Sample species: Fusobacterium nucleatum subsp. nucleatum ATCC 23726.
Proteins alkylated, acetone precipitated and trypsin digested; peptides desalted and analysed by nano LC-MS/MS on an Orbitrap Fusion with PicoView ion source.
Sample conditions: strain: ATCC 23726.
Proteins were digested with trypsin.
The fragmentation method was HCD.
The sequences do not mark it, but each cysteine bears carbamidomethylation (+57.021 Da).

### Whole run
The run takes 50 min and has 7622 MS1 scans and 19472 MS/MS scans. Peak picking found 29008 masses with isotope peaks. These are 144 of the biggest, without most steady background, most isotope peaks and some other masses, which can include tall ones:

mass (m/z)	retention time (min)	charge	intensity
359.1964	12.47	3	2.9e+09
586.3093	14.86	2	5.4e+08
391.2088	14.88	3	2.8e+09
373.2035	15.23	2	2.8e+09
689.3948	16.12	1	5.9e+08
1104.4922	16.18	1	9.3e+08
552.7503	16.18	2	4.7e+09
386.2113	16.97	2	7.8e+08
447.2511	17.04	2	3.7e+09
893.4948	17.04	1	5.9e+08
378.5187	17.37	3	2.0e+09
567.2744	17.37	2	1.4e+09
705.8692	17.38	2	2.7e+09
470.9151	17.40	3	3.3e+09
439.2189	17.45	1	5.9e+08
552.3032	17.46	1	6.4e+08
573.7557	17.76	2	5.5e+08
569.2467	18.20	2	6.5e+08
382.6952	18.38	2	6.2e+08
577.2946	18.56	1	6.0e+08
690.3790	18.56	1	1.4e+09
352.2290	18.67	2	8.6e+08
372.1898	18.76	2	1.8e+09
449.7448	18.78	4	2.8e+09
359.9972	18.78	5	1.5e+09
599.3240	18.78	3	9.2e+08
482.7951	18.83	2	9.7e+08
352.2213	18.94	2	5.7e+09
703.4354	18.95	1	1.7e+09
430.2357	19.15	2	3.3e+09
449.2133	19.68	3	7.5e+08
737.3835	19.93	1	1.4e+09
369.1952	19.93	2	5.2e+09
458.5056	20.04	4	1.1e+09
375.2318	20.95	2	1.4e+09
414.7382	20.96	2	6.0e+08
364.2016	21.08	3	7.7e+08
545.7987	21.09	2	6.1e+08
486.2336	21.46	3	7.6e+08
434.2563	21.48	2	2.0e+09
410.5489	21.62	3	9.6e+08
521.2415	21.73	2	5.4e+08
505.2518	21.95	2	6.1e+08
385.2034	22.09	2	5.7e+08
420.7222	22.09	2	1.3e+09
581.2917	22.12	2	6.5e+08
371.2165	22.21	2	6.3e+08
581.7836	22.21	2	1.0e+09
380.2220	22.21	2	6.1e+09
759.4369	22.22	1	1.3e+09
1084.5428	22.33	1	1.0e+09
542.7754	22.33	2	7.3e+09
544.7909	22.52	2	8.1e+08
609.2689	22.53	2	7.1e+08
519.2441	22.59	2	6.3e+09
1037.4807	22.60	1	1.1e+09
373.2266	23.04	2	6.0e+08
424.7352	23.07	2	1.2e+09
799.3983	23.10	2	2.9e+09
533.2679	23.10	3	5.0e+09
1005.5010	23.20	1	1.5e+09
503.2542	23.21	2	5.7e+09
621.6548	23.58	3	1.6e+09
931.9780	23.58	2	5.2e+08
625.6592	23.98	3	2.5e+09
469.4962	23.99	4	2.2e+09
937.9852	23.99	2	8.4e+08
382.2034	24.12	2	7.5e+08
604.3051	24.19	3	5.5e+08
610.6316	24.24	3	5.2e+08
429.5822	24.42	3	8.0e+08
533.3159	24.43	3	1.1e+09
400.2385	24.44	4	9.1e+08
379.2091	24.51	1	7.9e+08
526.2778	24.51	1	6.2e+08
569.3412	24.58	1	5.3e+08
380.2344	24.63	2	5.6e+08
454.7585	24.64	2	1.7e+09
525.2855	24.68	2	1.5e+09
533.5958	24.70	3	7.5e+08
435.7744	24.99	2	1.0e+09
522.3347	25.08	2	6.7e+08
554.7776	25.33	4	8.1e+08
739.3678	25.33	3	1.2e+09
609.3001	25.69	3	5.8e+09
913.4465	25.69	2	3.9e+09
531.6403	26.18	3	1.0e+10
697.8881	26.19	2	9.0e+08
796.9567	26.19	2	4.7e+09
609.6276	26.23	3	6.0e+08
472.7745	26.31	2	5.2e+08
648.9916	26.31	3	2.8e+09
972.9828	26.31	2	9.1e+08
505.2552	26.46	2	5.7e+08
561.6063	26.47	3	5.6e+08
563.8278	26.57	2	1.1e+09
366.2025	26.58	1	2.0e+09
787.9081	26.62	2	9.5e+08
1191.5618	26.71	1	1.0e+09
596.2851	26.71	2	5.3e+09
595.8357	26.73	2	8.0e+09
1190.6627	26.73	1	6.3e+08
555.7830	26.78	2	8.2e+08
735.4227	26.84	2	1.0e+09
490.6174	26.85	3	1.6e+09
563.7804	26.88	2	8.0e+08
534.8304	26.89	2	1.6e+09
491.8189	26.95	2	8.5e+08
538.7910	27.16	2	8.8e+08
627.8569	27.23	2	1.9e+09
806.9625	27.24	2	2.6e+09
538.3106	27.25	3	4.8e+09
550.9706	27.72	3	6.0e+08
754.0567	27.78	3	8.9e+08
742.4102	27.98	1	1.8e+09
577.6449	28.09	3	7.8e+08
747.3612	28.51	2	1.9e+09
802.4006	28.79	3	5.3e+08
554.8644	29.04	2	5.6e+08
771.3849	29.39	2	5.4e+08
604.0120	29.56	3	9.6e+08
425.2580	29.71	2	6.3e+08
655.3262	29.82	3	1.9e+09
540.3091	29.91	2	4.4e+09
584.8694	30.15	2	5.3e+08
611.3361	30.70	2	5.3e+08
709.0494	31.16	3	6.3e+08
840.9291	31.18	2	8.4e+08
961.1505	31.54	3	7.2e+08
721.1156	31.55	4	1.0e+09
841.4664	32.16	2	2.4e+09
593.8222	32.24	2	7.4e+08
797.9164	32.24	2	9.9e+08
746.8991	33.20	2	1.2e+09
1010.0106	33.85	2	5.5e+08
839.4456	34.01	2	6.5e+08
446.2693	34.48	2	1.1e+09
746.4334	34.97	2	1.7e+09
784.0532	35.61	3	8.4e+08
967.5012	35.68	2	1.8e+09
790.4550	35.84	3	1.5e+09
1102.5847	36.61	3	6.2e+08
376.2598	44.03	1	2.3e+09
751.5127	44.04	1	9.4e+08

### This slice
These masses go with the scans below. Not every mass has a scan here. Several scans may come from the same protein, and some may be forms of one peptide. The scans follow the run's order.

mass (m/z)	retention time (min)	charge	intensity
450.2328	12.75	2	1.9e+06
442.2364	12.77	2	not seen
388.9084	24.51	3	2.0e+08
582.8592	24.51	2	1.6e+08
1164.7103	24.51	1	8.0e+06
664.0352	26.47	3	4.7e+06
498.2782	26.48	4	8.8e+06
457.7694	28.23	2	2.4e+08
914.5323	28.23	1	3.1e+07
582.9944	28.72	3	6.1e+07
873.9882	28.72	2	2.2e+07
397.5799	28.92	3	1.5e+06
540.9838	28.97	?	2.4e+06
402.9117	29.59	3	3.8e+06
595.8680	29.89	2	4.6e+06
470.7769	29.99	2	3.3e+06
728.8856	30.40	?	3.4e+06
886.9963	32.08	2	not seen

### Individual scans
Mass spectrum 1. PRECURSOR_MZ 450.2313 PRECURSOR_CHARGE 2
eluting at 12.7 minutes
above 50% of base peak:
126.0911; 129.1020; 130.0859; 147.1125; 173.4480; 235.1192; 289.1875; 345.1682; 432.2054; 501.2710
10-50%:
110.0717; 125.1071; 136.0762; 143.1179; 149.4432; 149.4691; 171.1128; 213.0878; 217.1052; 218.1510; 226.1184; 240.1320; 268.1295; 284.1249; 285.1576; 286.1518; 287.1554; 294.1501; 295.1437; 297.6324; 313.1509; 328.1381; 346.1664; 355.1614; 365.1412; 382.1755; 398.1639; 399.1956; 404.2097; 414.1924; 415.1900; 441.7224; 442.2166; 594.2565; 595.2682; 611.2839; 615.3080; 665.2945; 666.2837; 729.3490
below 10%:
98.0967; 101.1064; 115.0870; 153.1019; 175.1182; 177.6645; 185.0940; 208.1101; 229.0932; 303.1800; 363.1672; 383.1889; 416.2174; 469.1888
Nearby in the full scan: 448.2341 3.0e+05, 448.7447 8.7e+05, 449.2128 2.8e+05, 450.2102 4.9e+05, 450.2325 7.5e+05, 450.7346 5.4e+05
Plausible peptides:
1. (+42.01)-KNNPDAAK | 0.90
Labelled peaks:
| m/z | ion |
|---|---|
| 129.1020 | y1-H2O |
| 147.1125 | y1 |
| 130.0859 | y1-NH3 |
| 501.2710 | y5 |
| 289.1875 | y3 |
| 284.1249 | internal PDA |
| 441.7224 | precursor-NH3++ |
| 218.1510 | y2 |
| 594.2565 | b5-NH3 |
| 729.3490 | y7 |
| 615.3080 | y6 |
| 665.2945 | b6-NH3 |
| 171.1128 | b1 |
| 382.1755 | b3-NH3 |
| 404.2097 | y4 |
| 355.1614 | internal PDAA |
| 285.1576 | b2 |
| 399.1956 | b3 |
| 611.2839 | b5 |
| 143.1179 | a1 |
| 268.1295 | b2-NH3 |
| 398.1639 | internal NPDA |
| 297.6324 | b5-NH3++ |
| 101.1064 | imm(K) |

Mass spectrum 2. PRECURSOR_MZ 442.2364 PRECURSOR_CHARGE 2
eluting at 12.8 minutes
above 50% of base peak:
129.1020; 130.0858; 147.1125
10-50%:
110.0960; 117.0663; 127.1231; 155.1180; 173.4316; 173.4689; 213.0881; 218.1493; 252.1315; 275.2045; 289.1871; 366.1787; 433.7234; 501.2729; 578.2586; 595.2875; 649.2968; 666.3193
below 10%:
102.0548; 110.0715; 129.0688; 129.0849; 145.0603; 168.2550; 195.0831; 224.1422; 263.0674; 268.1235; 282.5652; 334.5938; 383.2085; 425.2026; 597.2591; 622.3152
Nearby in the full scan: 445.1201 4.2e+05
Relative to scan 1, this peptide measures about 15.99 Da lighter. Recurring here: that scan's y1, y2, y3 and y5. Moved by the same mass: scan 1's b1 to 155.1180, b3 to 383.2085, b5 to 595.2875.
Plausible peptides:
1. (+26.02)-KNNPDAAK | 0.90
Labelled peaks:
| m/z | ion |
|---|---|
| 129.1020 | y1-H2O |
| 147.1125 | y1 |
| 130.0858 | y1-NH3 |
| 578.2586 | b5-NH3 |
| 366.1787 | b3-NH3 |
| 649.2968 | b6-NH3 |
| 218.1493 | y2 |
| 501.2729 | y5 |
| 155.1180 | b1 |
| 595.2875 | b5 |
| 289.1871 | y3 |
| 666.3193 | b6 |
| 433.7234 | precursor-NH3++ |
| 127.1231 | a1 |
| 252.1315 | b2-NH3 |
| 213.0881 | internal PD |
| 383.2085 | b3 |

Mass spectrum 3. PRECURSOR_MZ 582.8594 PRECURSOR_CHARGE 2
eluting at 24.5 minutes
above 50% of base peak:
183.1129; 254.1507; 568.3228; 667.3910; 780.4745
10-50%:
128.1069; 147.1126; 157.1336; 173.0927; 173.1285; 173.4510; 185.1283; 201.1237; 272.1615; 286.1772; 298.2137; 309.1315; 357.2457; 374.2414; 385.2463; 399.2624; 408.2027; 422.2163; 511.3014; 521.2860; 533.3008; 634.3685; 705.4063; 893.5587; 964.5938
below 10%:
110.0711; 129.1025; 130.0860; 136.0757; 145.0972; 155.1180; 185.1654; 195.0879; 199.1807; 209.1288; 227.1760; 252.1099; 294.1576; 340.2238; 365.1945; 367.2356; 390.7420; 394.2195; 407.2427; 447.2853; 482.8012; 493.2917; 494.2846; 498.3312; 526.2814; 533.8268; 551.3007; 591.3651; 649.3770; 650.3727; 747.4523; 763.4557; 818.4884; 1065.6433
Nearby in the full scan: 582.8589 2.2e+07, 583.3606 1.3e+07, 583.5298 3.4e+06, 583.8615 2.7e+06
Plausible peptides:
1. VTALLVGHNIK | 0.99
Labelled peaks:
| m/z | ion |
|---|---|
| 254.1507 | b3-H2O |
| 667.3910 | y6 |
| 568.3228 | y5 |
| 780.4745 | y7 |
| 183.1129 | b2-H2O |
| 173.1285 | a2 |
| 964.5938 | y9 |
| 272.1615 | b3 |
| 201.1237 | b2 |
| 286.1772 | internal TAL |
| 893.5587 | y8 |
| 374.2414 | y3 |
| 309.1315 | internal GHN |
| 511.3014 | y4 |
| 385.2463 | b4 |
| 422.2163 | internal GHNI |
| 408.2027 | internal VGHN |
| 173.0927 | internal TA |
| 185.1283 | internal AL |
| 399.2624 | internal TALL |
| 157.1336 | internal AL-CO |
| 147.1126 | y1 |
| 298.2137 | internal ALL |
| 493.2917 | y4-H2O |
| 129.1025 | y1-H2O |
| 195.0879 | internal GH |
| 1065.6433 | y10 |
| 252.1099 | internal HN |
| 199.1807 | internal LL-CO |
| 227.1760 | internal LL |
| 447.2853 | y8++ |
| 367.2356 | b4-H2O |
| 294.1576 | internal VGH |
| 130.0860 | y1-NH3 |
| 498.3312 | b5 |
| 145.0972 | internal TA-CO |
| 763.4557 | y7-NH3 |
| 390.7420 | y7++ |
| 110.0711 | imm(H) |
| 482.8012 | y9++ |
| 407.2427 | internal LVGH |
| 365.1945 | internal HNI |
| 551.3007 | y5-NH3 |

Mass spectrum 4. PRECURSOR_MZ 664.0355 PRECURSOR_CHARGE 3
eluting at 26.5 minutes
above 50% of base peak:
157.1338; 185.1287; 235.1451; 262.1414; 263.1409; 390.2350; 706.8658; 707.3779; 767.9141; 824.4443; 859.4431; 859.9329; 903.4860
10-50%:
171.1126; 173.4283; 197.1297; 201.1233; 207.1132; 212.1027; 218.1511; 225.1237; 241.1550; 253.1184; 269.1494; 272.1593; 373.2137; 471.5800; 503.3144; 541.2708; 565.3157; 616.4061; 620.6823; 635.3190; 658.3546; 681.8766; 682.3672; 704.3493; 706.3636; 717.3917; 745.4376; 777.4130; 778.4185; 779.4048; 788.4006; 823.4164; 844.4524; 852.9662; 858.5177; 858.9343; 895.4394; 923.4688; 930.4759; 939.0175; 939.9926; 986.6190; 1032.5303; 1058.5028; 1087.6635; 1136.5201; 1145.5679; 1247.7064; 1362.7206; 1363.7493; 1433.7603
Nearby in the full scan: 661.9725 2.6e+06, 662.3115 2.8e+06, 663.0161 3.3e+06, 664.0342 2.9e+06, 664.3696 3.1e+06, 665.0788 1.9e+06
Plausible peptides:
1. IATGLTADCTKLELLKDK | 0.99
Labelled peaks:
| m/z | ion |
|---|---|
| 185.1287 | b2 |
| 157.1338 | a2 |
| 767.9141 | y13++ |
| 903.4860 | y16++ |
| 262.1414 | y2 |
| 390.2350 | y3 |
| 824.4443 | y14++ |
| 858.5177 | y7 |
| 717.3917 | y12++ |
| 852.9662 | y15++ |
| 939.0175 | y17++ |
| 1362.7206 | y11 |
| 503.3144 | y4 |
| 272.1593 | internal TGL |
| 681.8766 | y11++ |
| 986.6190 | y8 |
| 745.4376 | y6 |
| 1087.6635 | y9 |
| 1247.7064 | y10 |
| 616.4061 | y5 |
| 1433.7603 | y12 |
| 658.3546 | precursor-NH3+++ |
| 844.4524 | y15-NH3++ |
| 171.1126 | internal GL |
| 373.2137 | y3-NH3 |
| 930.4759 | y17-NH3++ |

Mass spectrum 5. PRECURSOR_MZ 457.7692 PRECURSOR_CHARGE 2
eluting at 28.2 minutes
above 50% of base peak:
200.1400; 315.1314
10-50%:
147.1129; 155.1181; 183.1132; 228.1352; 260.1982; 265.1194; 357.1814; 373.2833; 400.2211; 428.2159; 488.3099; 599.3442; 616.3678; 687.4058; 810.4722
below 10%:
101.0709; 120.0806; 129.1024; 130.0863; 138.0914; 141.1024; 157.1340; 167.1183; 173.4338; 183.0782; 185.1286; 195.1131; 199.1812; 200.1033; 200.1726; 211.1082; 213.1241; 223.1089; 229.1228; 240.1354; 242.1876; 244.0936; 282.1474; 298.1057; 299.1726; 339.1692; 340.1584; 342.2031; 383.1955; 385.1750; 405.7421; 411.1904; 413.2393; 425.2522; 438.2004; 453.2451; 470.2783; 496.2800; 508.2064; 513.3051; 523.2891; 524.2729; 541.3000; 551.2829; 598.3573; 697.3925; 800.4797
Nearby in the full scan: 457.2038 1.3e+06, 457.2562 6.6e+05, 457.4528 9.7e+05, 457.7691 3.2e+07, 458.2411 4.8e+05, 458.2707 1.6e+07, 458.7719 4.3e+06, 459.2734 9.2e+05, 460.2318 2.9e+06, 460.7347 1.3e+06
Plausible peptides:
1. NLAQDLIK | 0.99
Labelled peaks:
| m/z | ion |
|---|---|
| 200.1400 | a2 |
| 315.1314 | internal AQD |
| 687.4058 | y6 |
| 428.2159 | internal LAQD |
| 147.1129 | y1 |
| 599.3442 | y5-NH3 |
| 260.1982 | y2 |
| 228.1352 | b2 |
| 357.1814 | internal QDL |
| 616.3678 | y5 |
| 488.3099 | y4 |
| 373.2833 | y3 |
| 130.0863 | y1-NH3 |
| 200.1033 | internal AQ |
| 129.1024 | y1-H2O |
| 244.0936 | internal QD |
| 211.1082 | b2-NH3 |
| 598.3573 | y5-H2O |
| 342.2031 | internal DLI |
| 299.1726 | b3 |
| 157.1340 | internal LA-CO |
| 282.1474 | b3-NH3 |
| 185.1286 | internal LA |
| 242.1876 | y2-H2O |
| 101.0709 | imm(Q) |

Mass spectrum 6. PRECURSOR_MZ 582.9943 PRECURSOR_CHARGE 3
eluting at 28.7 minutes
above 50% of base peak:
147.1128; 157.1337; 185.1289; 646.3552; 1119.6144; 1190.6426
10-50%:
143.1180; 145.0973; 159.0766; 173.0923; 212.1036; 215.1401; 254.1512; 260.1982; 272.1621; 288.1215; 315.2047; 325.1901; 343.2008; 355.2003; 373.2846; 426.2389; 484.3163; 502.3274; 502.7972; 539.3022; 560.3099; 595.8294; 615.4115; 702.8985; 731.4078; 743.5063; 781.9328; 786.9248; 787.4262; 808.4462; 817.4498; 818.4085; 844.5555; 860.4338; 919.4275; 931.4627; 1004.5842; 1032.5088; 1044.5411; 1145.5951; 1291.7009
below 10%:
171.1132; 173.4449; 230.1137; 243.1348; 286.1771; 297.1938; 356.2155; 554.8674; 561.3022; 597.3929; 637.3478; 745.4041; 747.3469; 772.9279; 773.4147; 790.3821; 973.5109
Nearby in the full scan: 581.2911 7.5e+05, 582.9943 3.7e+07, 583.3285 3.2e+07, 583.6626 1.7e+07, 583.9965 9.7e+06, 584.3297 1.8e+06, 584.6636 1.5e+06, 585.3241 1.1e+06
Compared with scan 4, the neutral mass is about 243.12 Da lighter. Recurring here: scan 4's b2. Moved by the same mass: scan 4's y3 to 147.1128 (y1 here), y4 to 260.1982 (y2 here), y5 to 373.2846 (y3 here), y8 to 743.5063 (y6 here), y9 to 844.5555 (y7 here).
Plausible peptides:
1. IATGLTADCTKLELLK | 0.99
Labelled peaks:
| m/z | ion |
|---|---|
| 157.1337 | a2 |
| 646.3552 | y11++ |
| 185.1289 | b2 |
| 1190.6426 | y10 |
| 1119.6144 | y9 |
| 147.1128 | y1 |
| 1291.7009 | y11 |
| 260.1982 | y2 |
| 595.8294 | y10++ |
| 1004.5842 | y8 |
| 272.1621 | internal TGL |
| 731.4078 | y13++ |
| 781.9328 | y14++ |
| 560.3099 | y9++ |
| 615.4115 | y5 |
| 844.5555 | y7 |
| 212.1036 | internal ATG-H2O |
| 173.0923 | internal AT |
| 702.8985 | y12++ |
| 254.1512 | internal TGL-H2O |
| 159.0766 | internal TG |
| 373.2846 | y3 |
| 502.3274 | y4 |
| 743.5063 | y6 |
| 145.0973 | internal AT-CO |
| 502.7972 | y8++ |
| 315.2047 | a4 |
| 325.1901 | b4-H2O |
| 817.4498 | y15++ |
| 143.1180 | internal GL-CO |
| 484.3163 | y4-H2O |
| 215.1401 | internal LT |
| 808.4462 | y15-H2O++ |
| 288.1215 | internal TAD |
| 343.2008 | b4 |
| 773.4147 | y14-NH3++ |
| 637.3478 | y11-H2O++ |
| 597.3929 | y5-H2O |
| 230.1137 | internal ATG |
| 286.1771 | b3 |
| 171.1132 | internal GL |
| 243.1348 | internal LE |
| 772.9279 | y14-H2O++ |

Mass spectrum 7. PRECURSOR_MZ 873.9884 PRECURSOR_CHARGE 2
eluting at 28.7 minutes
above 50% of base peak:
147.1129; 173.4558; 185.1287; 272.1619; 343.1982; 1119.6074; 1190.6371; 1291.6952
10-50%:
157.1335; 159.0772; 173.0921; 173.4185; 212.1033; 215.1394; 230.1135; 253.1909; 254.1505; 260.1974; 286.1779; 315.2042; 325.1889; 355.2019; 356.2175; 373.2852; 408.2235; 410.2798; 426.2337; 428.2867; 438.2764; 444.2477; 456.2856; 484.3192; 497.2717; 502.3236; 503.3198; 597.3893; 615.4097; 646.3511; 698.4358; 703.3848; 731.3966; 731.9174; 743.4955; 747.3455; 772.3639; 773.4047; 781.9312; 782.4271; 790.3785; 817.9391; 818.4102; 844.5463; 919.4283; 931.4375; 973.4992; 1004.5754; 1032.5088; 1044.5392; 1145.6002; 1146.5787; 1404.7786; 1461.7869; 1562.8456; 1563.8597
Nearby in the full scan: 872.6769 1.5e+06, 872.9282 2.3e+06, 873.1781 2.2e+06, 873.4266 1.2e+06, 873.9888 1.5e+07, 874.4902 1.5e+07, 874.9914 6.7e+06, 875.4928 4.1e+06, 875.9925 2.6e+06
The same neutral mass as scan 6, in a different charge state and at about the same time. Shared peaks include scan 6's y7, y8, y9, y10, y11, y11++, y13++ and y14++.
Plausible peptides:
1. IATGLTADCTKLELLK | 0.99
Labelled peaks:
| m/z | ion |
|---|---|
| 1291.6952 | y11 |
| 185.1287 | b2 |
| 1190.6371 | y10 |
| 343.1982 | b4 |
| 1119.6074 | y9 |
| 272.1619 | internal TGL |
| 147.1129 | y1 |
| 260.1974 | y2 |
| 1004.5754 | y8 |
| 157.1335 | a2 |
| 325.1889 | b4-H2O |
| 315.2042 | a4 |
| 782.4271 | y14++ 13C |
| 646.3511 | y11++ |
| 212.1033 | internal ATG-H2O |
| 615.4097 | y5 |
| 781.9312 | y14++ |
| 428.2867 | a5 |
| 373.2852 | y3 |
| 502.3236 | y4 |
| 1461.7869 | y13 |
| 254.1505 | internal TGL-H2O |
| 173.0921 | internal AT |
| 743.4955 | y6 |
| 731.3966 | y13++ |
| 1563.8597 | y14 13C |
| 773.4047 | y14-NH3++ |
| 356.2175 | internal LEL |
| 456.2856 | b5 |
| 844.5463 | y7 |
| 597.3893 | y5-H2O |
| 484.3192 | y4-H2O |
| 286.1779 | b3 |
| 1562.8456 | y14 |
| 215.1394 | internal LT |
| 1404.7786 | y12 |
| 230.1135 | internal ATG |
| 438.2764 | b5-H2O |
| 159.0772 | internal TG |

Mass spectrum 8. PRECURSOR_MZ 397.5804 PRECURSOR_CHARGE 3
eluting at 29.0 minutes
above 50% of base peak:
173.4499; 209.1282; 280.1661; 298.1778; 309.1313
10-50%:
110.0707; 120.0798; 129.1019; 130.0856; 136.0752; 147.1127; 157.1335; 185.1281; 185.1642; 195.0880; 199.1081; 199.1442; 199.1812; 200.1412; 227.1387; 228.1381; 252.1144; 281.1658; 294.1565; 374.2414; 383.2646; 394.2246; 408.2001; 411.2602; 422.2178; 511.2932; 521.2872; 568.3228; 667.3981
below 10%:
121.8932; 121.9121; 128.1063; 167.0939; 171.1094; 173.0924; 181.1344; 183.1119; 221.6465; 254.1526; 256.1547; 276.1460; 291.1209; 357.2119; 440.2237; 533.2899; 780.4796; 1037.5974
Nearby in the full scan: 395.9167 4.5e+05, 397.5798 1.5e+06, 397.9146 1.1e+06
Compared with scan 3, this peptide measures about 26.02 Da heavier. The peaks in common include scan 3's y1, y3, y4, y5, y6 and y7. Shifted by that mass: that scan's b2 to 227.1387, b3 to 298.1778, b4 to 411.2602.
Plausible peptides:
1. (+26.02)-VTALLVGHNIK | 0.90
Labelled peaks:
| m/z | ion |
|---|---|
| 298.1778 | b3 |
| 280.1661 | b3-H2O |
| 209.1282 | b2-H2O |
| 309.1313 | internal GHN |
| 199.1442 | a2 |
| 568.3228 | y5 |
| 195.0880 | internal GH |
| 411.2602 | b4 |
| 374.2414 | y3 |
| 129.1019 | y1-H2O |
| 147.1127 | y1 |
| 157.1335 | internal AL-CO |
| 110.0707 | imm(H) |
| 383.2646 | a4 |
| 227.1387 | b2 |
| 130.0856 | y1-NH3 |
| 422.2178 | internal GHNI |
| 185.1281 | internal AL |
| 408.2001 | internal VGHN |
| 667.3981 | y6 |
| 294.1565 | internal VGH |
| 511.2932 | y4 |
| 780.4796 | y7 |
| 357.2119 | y3-NH3 |
| 173.0924 | internal TA |
| 167.0939 | internal GH-CO |
| 256.1547 | y4++ |
| 276.1460 | y5-NH3++ |

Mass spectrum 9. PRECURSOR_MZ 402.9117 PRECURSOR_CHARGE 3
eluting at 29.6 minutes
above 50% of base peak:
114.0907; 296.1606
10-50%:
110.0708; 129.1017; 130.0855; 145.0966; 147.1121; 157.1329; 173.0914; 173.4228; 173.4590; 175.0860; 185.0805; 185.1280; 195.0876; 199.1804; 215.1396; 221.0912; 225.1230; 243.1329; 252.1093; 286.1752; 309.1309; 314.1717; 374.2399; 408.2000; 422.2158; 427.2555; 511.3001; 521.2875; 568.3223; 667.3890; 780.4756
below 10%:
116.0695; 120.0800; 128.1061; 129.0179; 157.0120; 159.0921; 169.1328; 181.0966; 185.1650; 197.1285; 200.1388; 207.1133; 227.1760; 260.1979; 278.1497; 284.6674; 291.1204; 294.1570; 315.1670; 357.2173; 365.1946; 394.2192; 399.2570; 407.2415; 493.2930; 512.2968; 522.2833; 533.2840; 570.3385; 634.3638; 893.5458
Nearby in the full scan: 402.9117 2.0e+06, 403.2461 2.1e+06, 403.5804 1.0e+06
Compared with scan 3, the neutral mass is about 42.01 Da heavier. The peaks in common include scan 3's y1, y3, y4, y5, y6, y7 and y8. Moved by the same mass: that scan's b2 to 243.1329, b3 to 314.1717, b4 to 427.2555.
Plausible peptides:
1. (+42.01)-VTALLVGHNIK | 0.90
Labelled peaks:
| m/z | ion |
|---|---|
| 114.0907 | a1 |
| 296.1606 | b3-H2O |
| 568.3223 | y5 |
| 225.1230 | b2-H2O |
| 309.1309 | internal GHN |
| 314.1717 | b3 |
| 667.3890 | y6 |
| 195.0876 | internal GH |
| 173.0914 | internal TA |
| 374.2399 | y3 |
| 157.1329 | internal AL-CO |
| 408.2000 | internal VGHN |
| 422.2158 | internal GHNI |
| 145.0966 | internal TA-CO |
| 129.1017 | y1-H2O |
| 185.1280 | internal AL |
| 147.1121 | y1 |
| 252.1093 | internal HN |
| 199.1804 | internal LL-CO |
| 130.0855 | y1-NH3 |
| 780.4756 | y7 |
| 286.1752 | a3 |
| 511.3001 | y4 |
| 215.1396 | a2 |
| 427.2555 | b4 |
| 110.0708 | imm(H) |
| 243.1329 | b2 |
| 357.2173 | y3-NH3 |
| 294.1570 | internal VGH |
| 260.1979 | y2 |
| 227.1760 | internal LL |
| 365.1946 | internal HNI |
| 407.2415 | internal LVGH |
| 893.5458 | y8 |
| 284.6674 | y5++ |

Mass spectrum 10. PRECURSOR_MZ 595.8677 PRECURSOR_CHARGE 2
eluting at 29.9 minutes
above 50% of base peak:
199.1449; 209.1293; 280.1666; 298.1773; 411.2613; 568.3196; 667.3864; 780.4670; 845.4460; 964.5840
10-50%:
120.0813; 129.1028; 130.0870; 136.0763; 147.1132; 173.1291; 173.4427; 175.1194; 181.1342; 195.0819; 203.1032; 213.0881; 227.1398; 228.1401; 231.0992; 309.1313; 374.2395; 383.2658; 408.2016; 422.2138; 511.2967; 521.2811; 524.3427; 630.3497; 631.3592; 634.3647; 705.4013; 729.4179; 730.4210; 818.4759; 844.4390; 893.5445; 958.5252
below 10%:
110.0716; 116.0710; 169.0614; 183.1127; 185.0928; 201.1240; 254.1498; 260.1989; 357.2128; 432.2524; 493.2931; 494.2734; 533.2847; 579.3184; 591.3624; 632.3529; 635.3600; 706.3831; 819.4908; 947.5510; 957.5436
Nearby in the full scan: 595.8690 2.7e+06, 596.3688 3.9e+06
The same neutral mass as scan 8, at another charge. Recurring here: scan 8's b3, b4, y1, y3, y4, y5, y6 and y7.
Plausible peptides:
1. (+26.02)-VTALLVGHNIK | 0.90
Labelled peaks:
| m/z | ion |
|---|---|
| 199.1449 | a2 |
| 298.1773 | b3 |
| 280.1666 | b3-H2O |
| 209.1293 | b2-H2O |
| 964.5840 | y9 |
| 667.3864 | y6 |
| 411.2613 | b4 |
| 568.3196 | y5 |
| 780.4670 | y7 |
| 227.1398 | b2 |
| 893.5445 | y8 |
| 374.2395 | y3 |
| 309.1313 | internal GHN |
| 129.1028 | y1-H2O |
| 147.1132 | y1 |
| 383.2658 | a4 |
| 511.2967 | y4 |
| 422.2138 | internal GHNI |
| 408.2016 | internal VGHN |
| 130.0870 | y1-NH3 |
| 524.3427 | b5 |
| 110.0716 | imm(H) |
| 260.1989 | y2 |
| 494.2734 | y4-NH3 |
| 357.2128 | y3-NH3 |
| 947.5510 | y9-NH3 |

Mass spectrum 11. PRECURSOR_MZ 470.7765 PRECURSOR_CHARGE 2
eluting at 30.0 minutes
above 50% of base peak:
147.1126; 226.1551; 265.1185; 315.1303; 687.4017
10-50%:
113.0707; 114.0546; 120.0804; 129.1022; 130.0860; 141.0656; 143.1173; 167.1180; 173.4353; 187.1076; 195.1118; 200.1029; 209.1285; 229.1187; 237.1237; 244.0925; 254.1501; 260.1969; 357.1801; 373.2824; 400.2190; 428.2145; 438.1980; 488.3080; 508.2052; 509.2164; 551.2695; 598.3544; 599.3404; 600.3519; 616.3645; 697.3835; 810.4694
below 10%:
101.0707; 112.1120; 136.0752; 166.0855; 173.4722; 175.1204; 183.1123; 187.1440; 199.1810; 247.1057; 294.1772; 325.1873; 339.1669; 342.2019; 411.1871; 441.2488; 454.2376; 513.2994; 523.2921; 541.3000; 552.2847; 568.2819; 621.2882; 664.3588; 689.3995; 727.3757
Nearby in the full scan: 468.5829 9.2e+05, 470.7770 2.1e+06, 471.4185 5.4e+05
Against scan 5, this peptide measures about 26.01 Da heavier. Shared peaks include that scan's y1, y2, y3, y4, y5 and y6. Moved by the same mass: scan 5's b2 to 254.1501, b3 to 325.1873.
Plausible peptides:
1. (+26.02)-NLAQDLIK | 0.85
Labelled peaks:
| m/z | ion |
|---|---|
| 226.1551 | a2 |
| 315.1303 | internal AQD |
| 687.4017 | y6 |
| 147.1126 | y1 |
| 130.0860 | y1-NH3 |
| 129.1022 | y1-H2O |
| 428.2145 | internal LAQD |
| 254.1501 | b2 |
| 616.3645 | y5 |
| 599.3404 | y5-NH3 |
| 260.1969 | y2 |
| 113.0707 | a1 |
| 373.2824 | y3 |
| 488.3080 | y4 |
| 244.0925 | internal QD |
| 200.1029 | internal AQ |
| 237.1237 | b2-NH3 |
| 141.0656 | b1 |
| 598.3544 | y5-H2O |
| 229.1187 | internal DL |
| 342.2019 | internal DLI |
| 325.1873 | b3 |
| 101.0707 | imm(Q) |

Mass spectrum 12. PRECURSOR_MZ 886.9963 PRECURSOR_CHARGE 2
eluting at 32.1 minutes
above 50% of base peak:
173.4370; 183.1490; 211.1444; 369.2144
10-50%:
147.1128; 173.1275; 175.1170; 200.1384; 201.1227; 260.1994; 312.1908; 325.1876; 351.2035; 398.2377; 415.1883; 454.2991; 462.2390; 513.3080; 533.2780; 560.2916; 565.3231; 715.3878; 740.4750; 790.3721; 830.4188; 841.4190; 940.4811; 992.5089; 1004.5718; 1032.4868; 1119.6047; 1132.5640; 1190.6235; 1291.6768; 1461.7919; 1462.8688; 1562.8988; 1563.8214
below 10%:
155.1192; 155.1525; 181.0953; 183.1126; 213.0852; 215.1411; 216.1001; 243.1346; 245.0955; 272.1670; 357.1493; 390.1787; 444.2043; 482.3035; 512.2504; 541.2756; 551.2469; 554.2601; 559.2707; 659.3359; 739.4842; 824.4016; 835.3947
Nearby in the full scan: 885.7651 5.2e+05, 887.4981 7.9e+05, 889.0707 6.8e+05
Against scan 7, the neutral mass is about 26.02 Da heavier. Recurring here: that scan's y1, y2, y8, y9, y10, y11 and y13. Moved by the same mass: that scan's b2 to 211.1444, b3 to 312.1908, b4 to 369.2144, b5 to 482.3035.
Plausible peptides:
1. (+26.02)-IATGLTADCTKLELLK | 0.90
Labelled peaks:
| m/z | ion |
|---|---|
| 211.1444 | b2 |
| 183.1490 | a2 |
| 369.2144 | b4 |
| 351.2035 | b4-H2O |
| 1291.6768 | y11 |
| 1190.6235 | y10 |
| 147.1128 | y1 |
| 1119.6047 | y9 |
| 1004.5718 | y8 |
| 1461.7919 | y13 |
| 312.1908 | b3 |
| 260.1994 | y2 |
| 454.2991 | a5 |
| 482.3035 | b5 |
| 390.1787 | internal CTK |

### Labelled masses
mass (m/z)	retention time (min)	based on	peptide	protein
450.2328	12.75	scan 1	(+42.01)-KNNPDAAK	etfA
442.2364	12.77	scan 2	(+26.02)-KNNPDAAK	etfA
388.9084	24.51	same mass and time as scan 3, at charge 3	VTALLVGHNIK	etfA
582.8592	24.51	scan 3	VTALLVGHNIK	etfA
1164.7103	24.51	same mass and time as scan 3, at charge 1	VTALLVGHNIK	etfA
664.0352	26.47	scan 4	IATGLTADCTKLELLKDK	etfA
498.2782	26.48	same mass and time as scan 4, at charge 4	IATGLTADCTKLELLKDK	etfA
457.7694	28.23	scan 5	NLAQDLIK	etfA
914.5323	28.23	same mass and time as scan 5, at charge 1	NLAQDLIK	etfA
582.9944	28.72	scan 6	IATGLTADCTKLELLK	etfA
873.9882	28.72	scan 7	IATGLTADCTKLELLK	etfA
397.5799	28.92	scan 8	(+26.02)-VTALLVGHNIK	etfA
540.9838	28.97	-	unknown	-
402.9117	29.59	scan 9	(+42.01)-VTALLVGHNIK	etfA
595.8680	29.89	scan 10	(+26.02)-VTALLVGHNIK	etfA
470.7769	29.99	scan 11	(+26.02)-NLAQDLIK	etfA
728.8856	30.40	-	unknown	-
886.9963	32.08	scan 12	(+26.02)-IATGLTADCTKLELLK	etfA

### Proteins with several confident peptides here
- Scans 1, 2, 3, 4, 5, 6, 7, 8, 9, 10, 11 and 12: 5 peptides of Electron transfer flavoprotein FAD-binding domain protein (etfA, D5RDU7). These scans cover residues 88-114 and 171-188 of its 391 residues.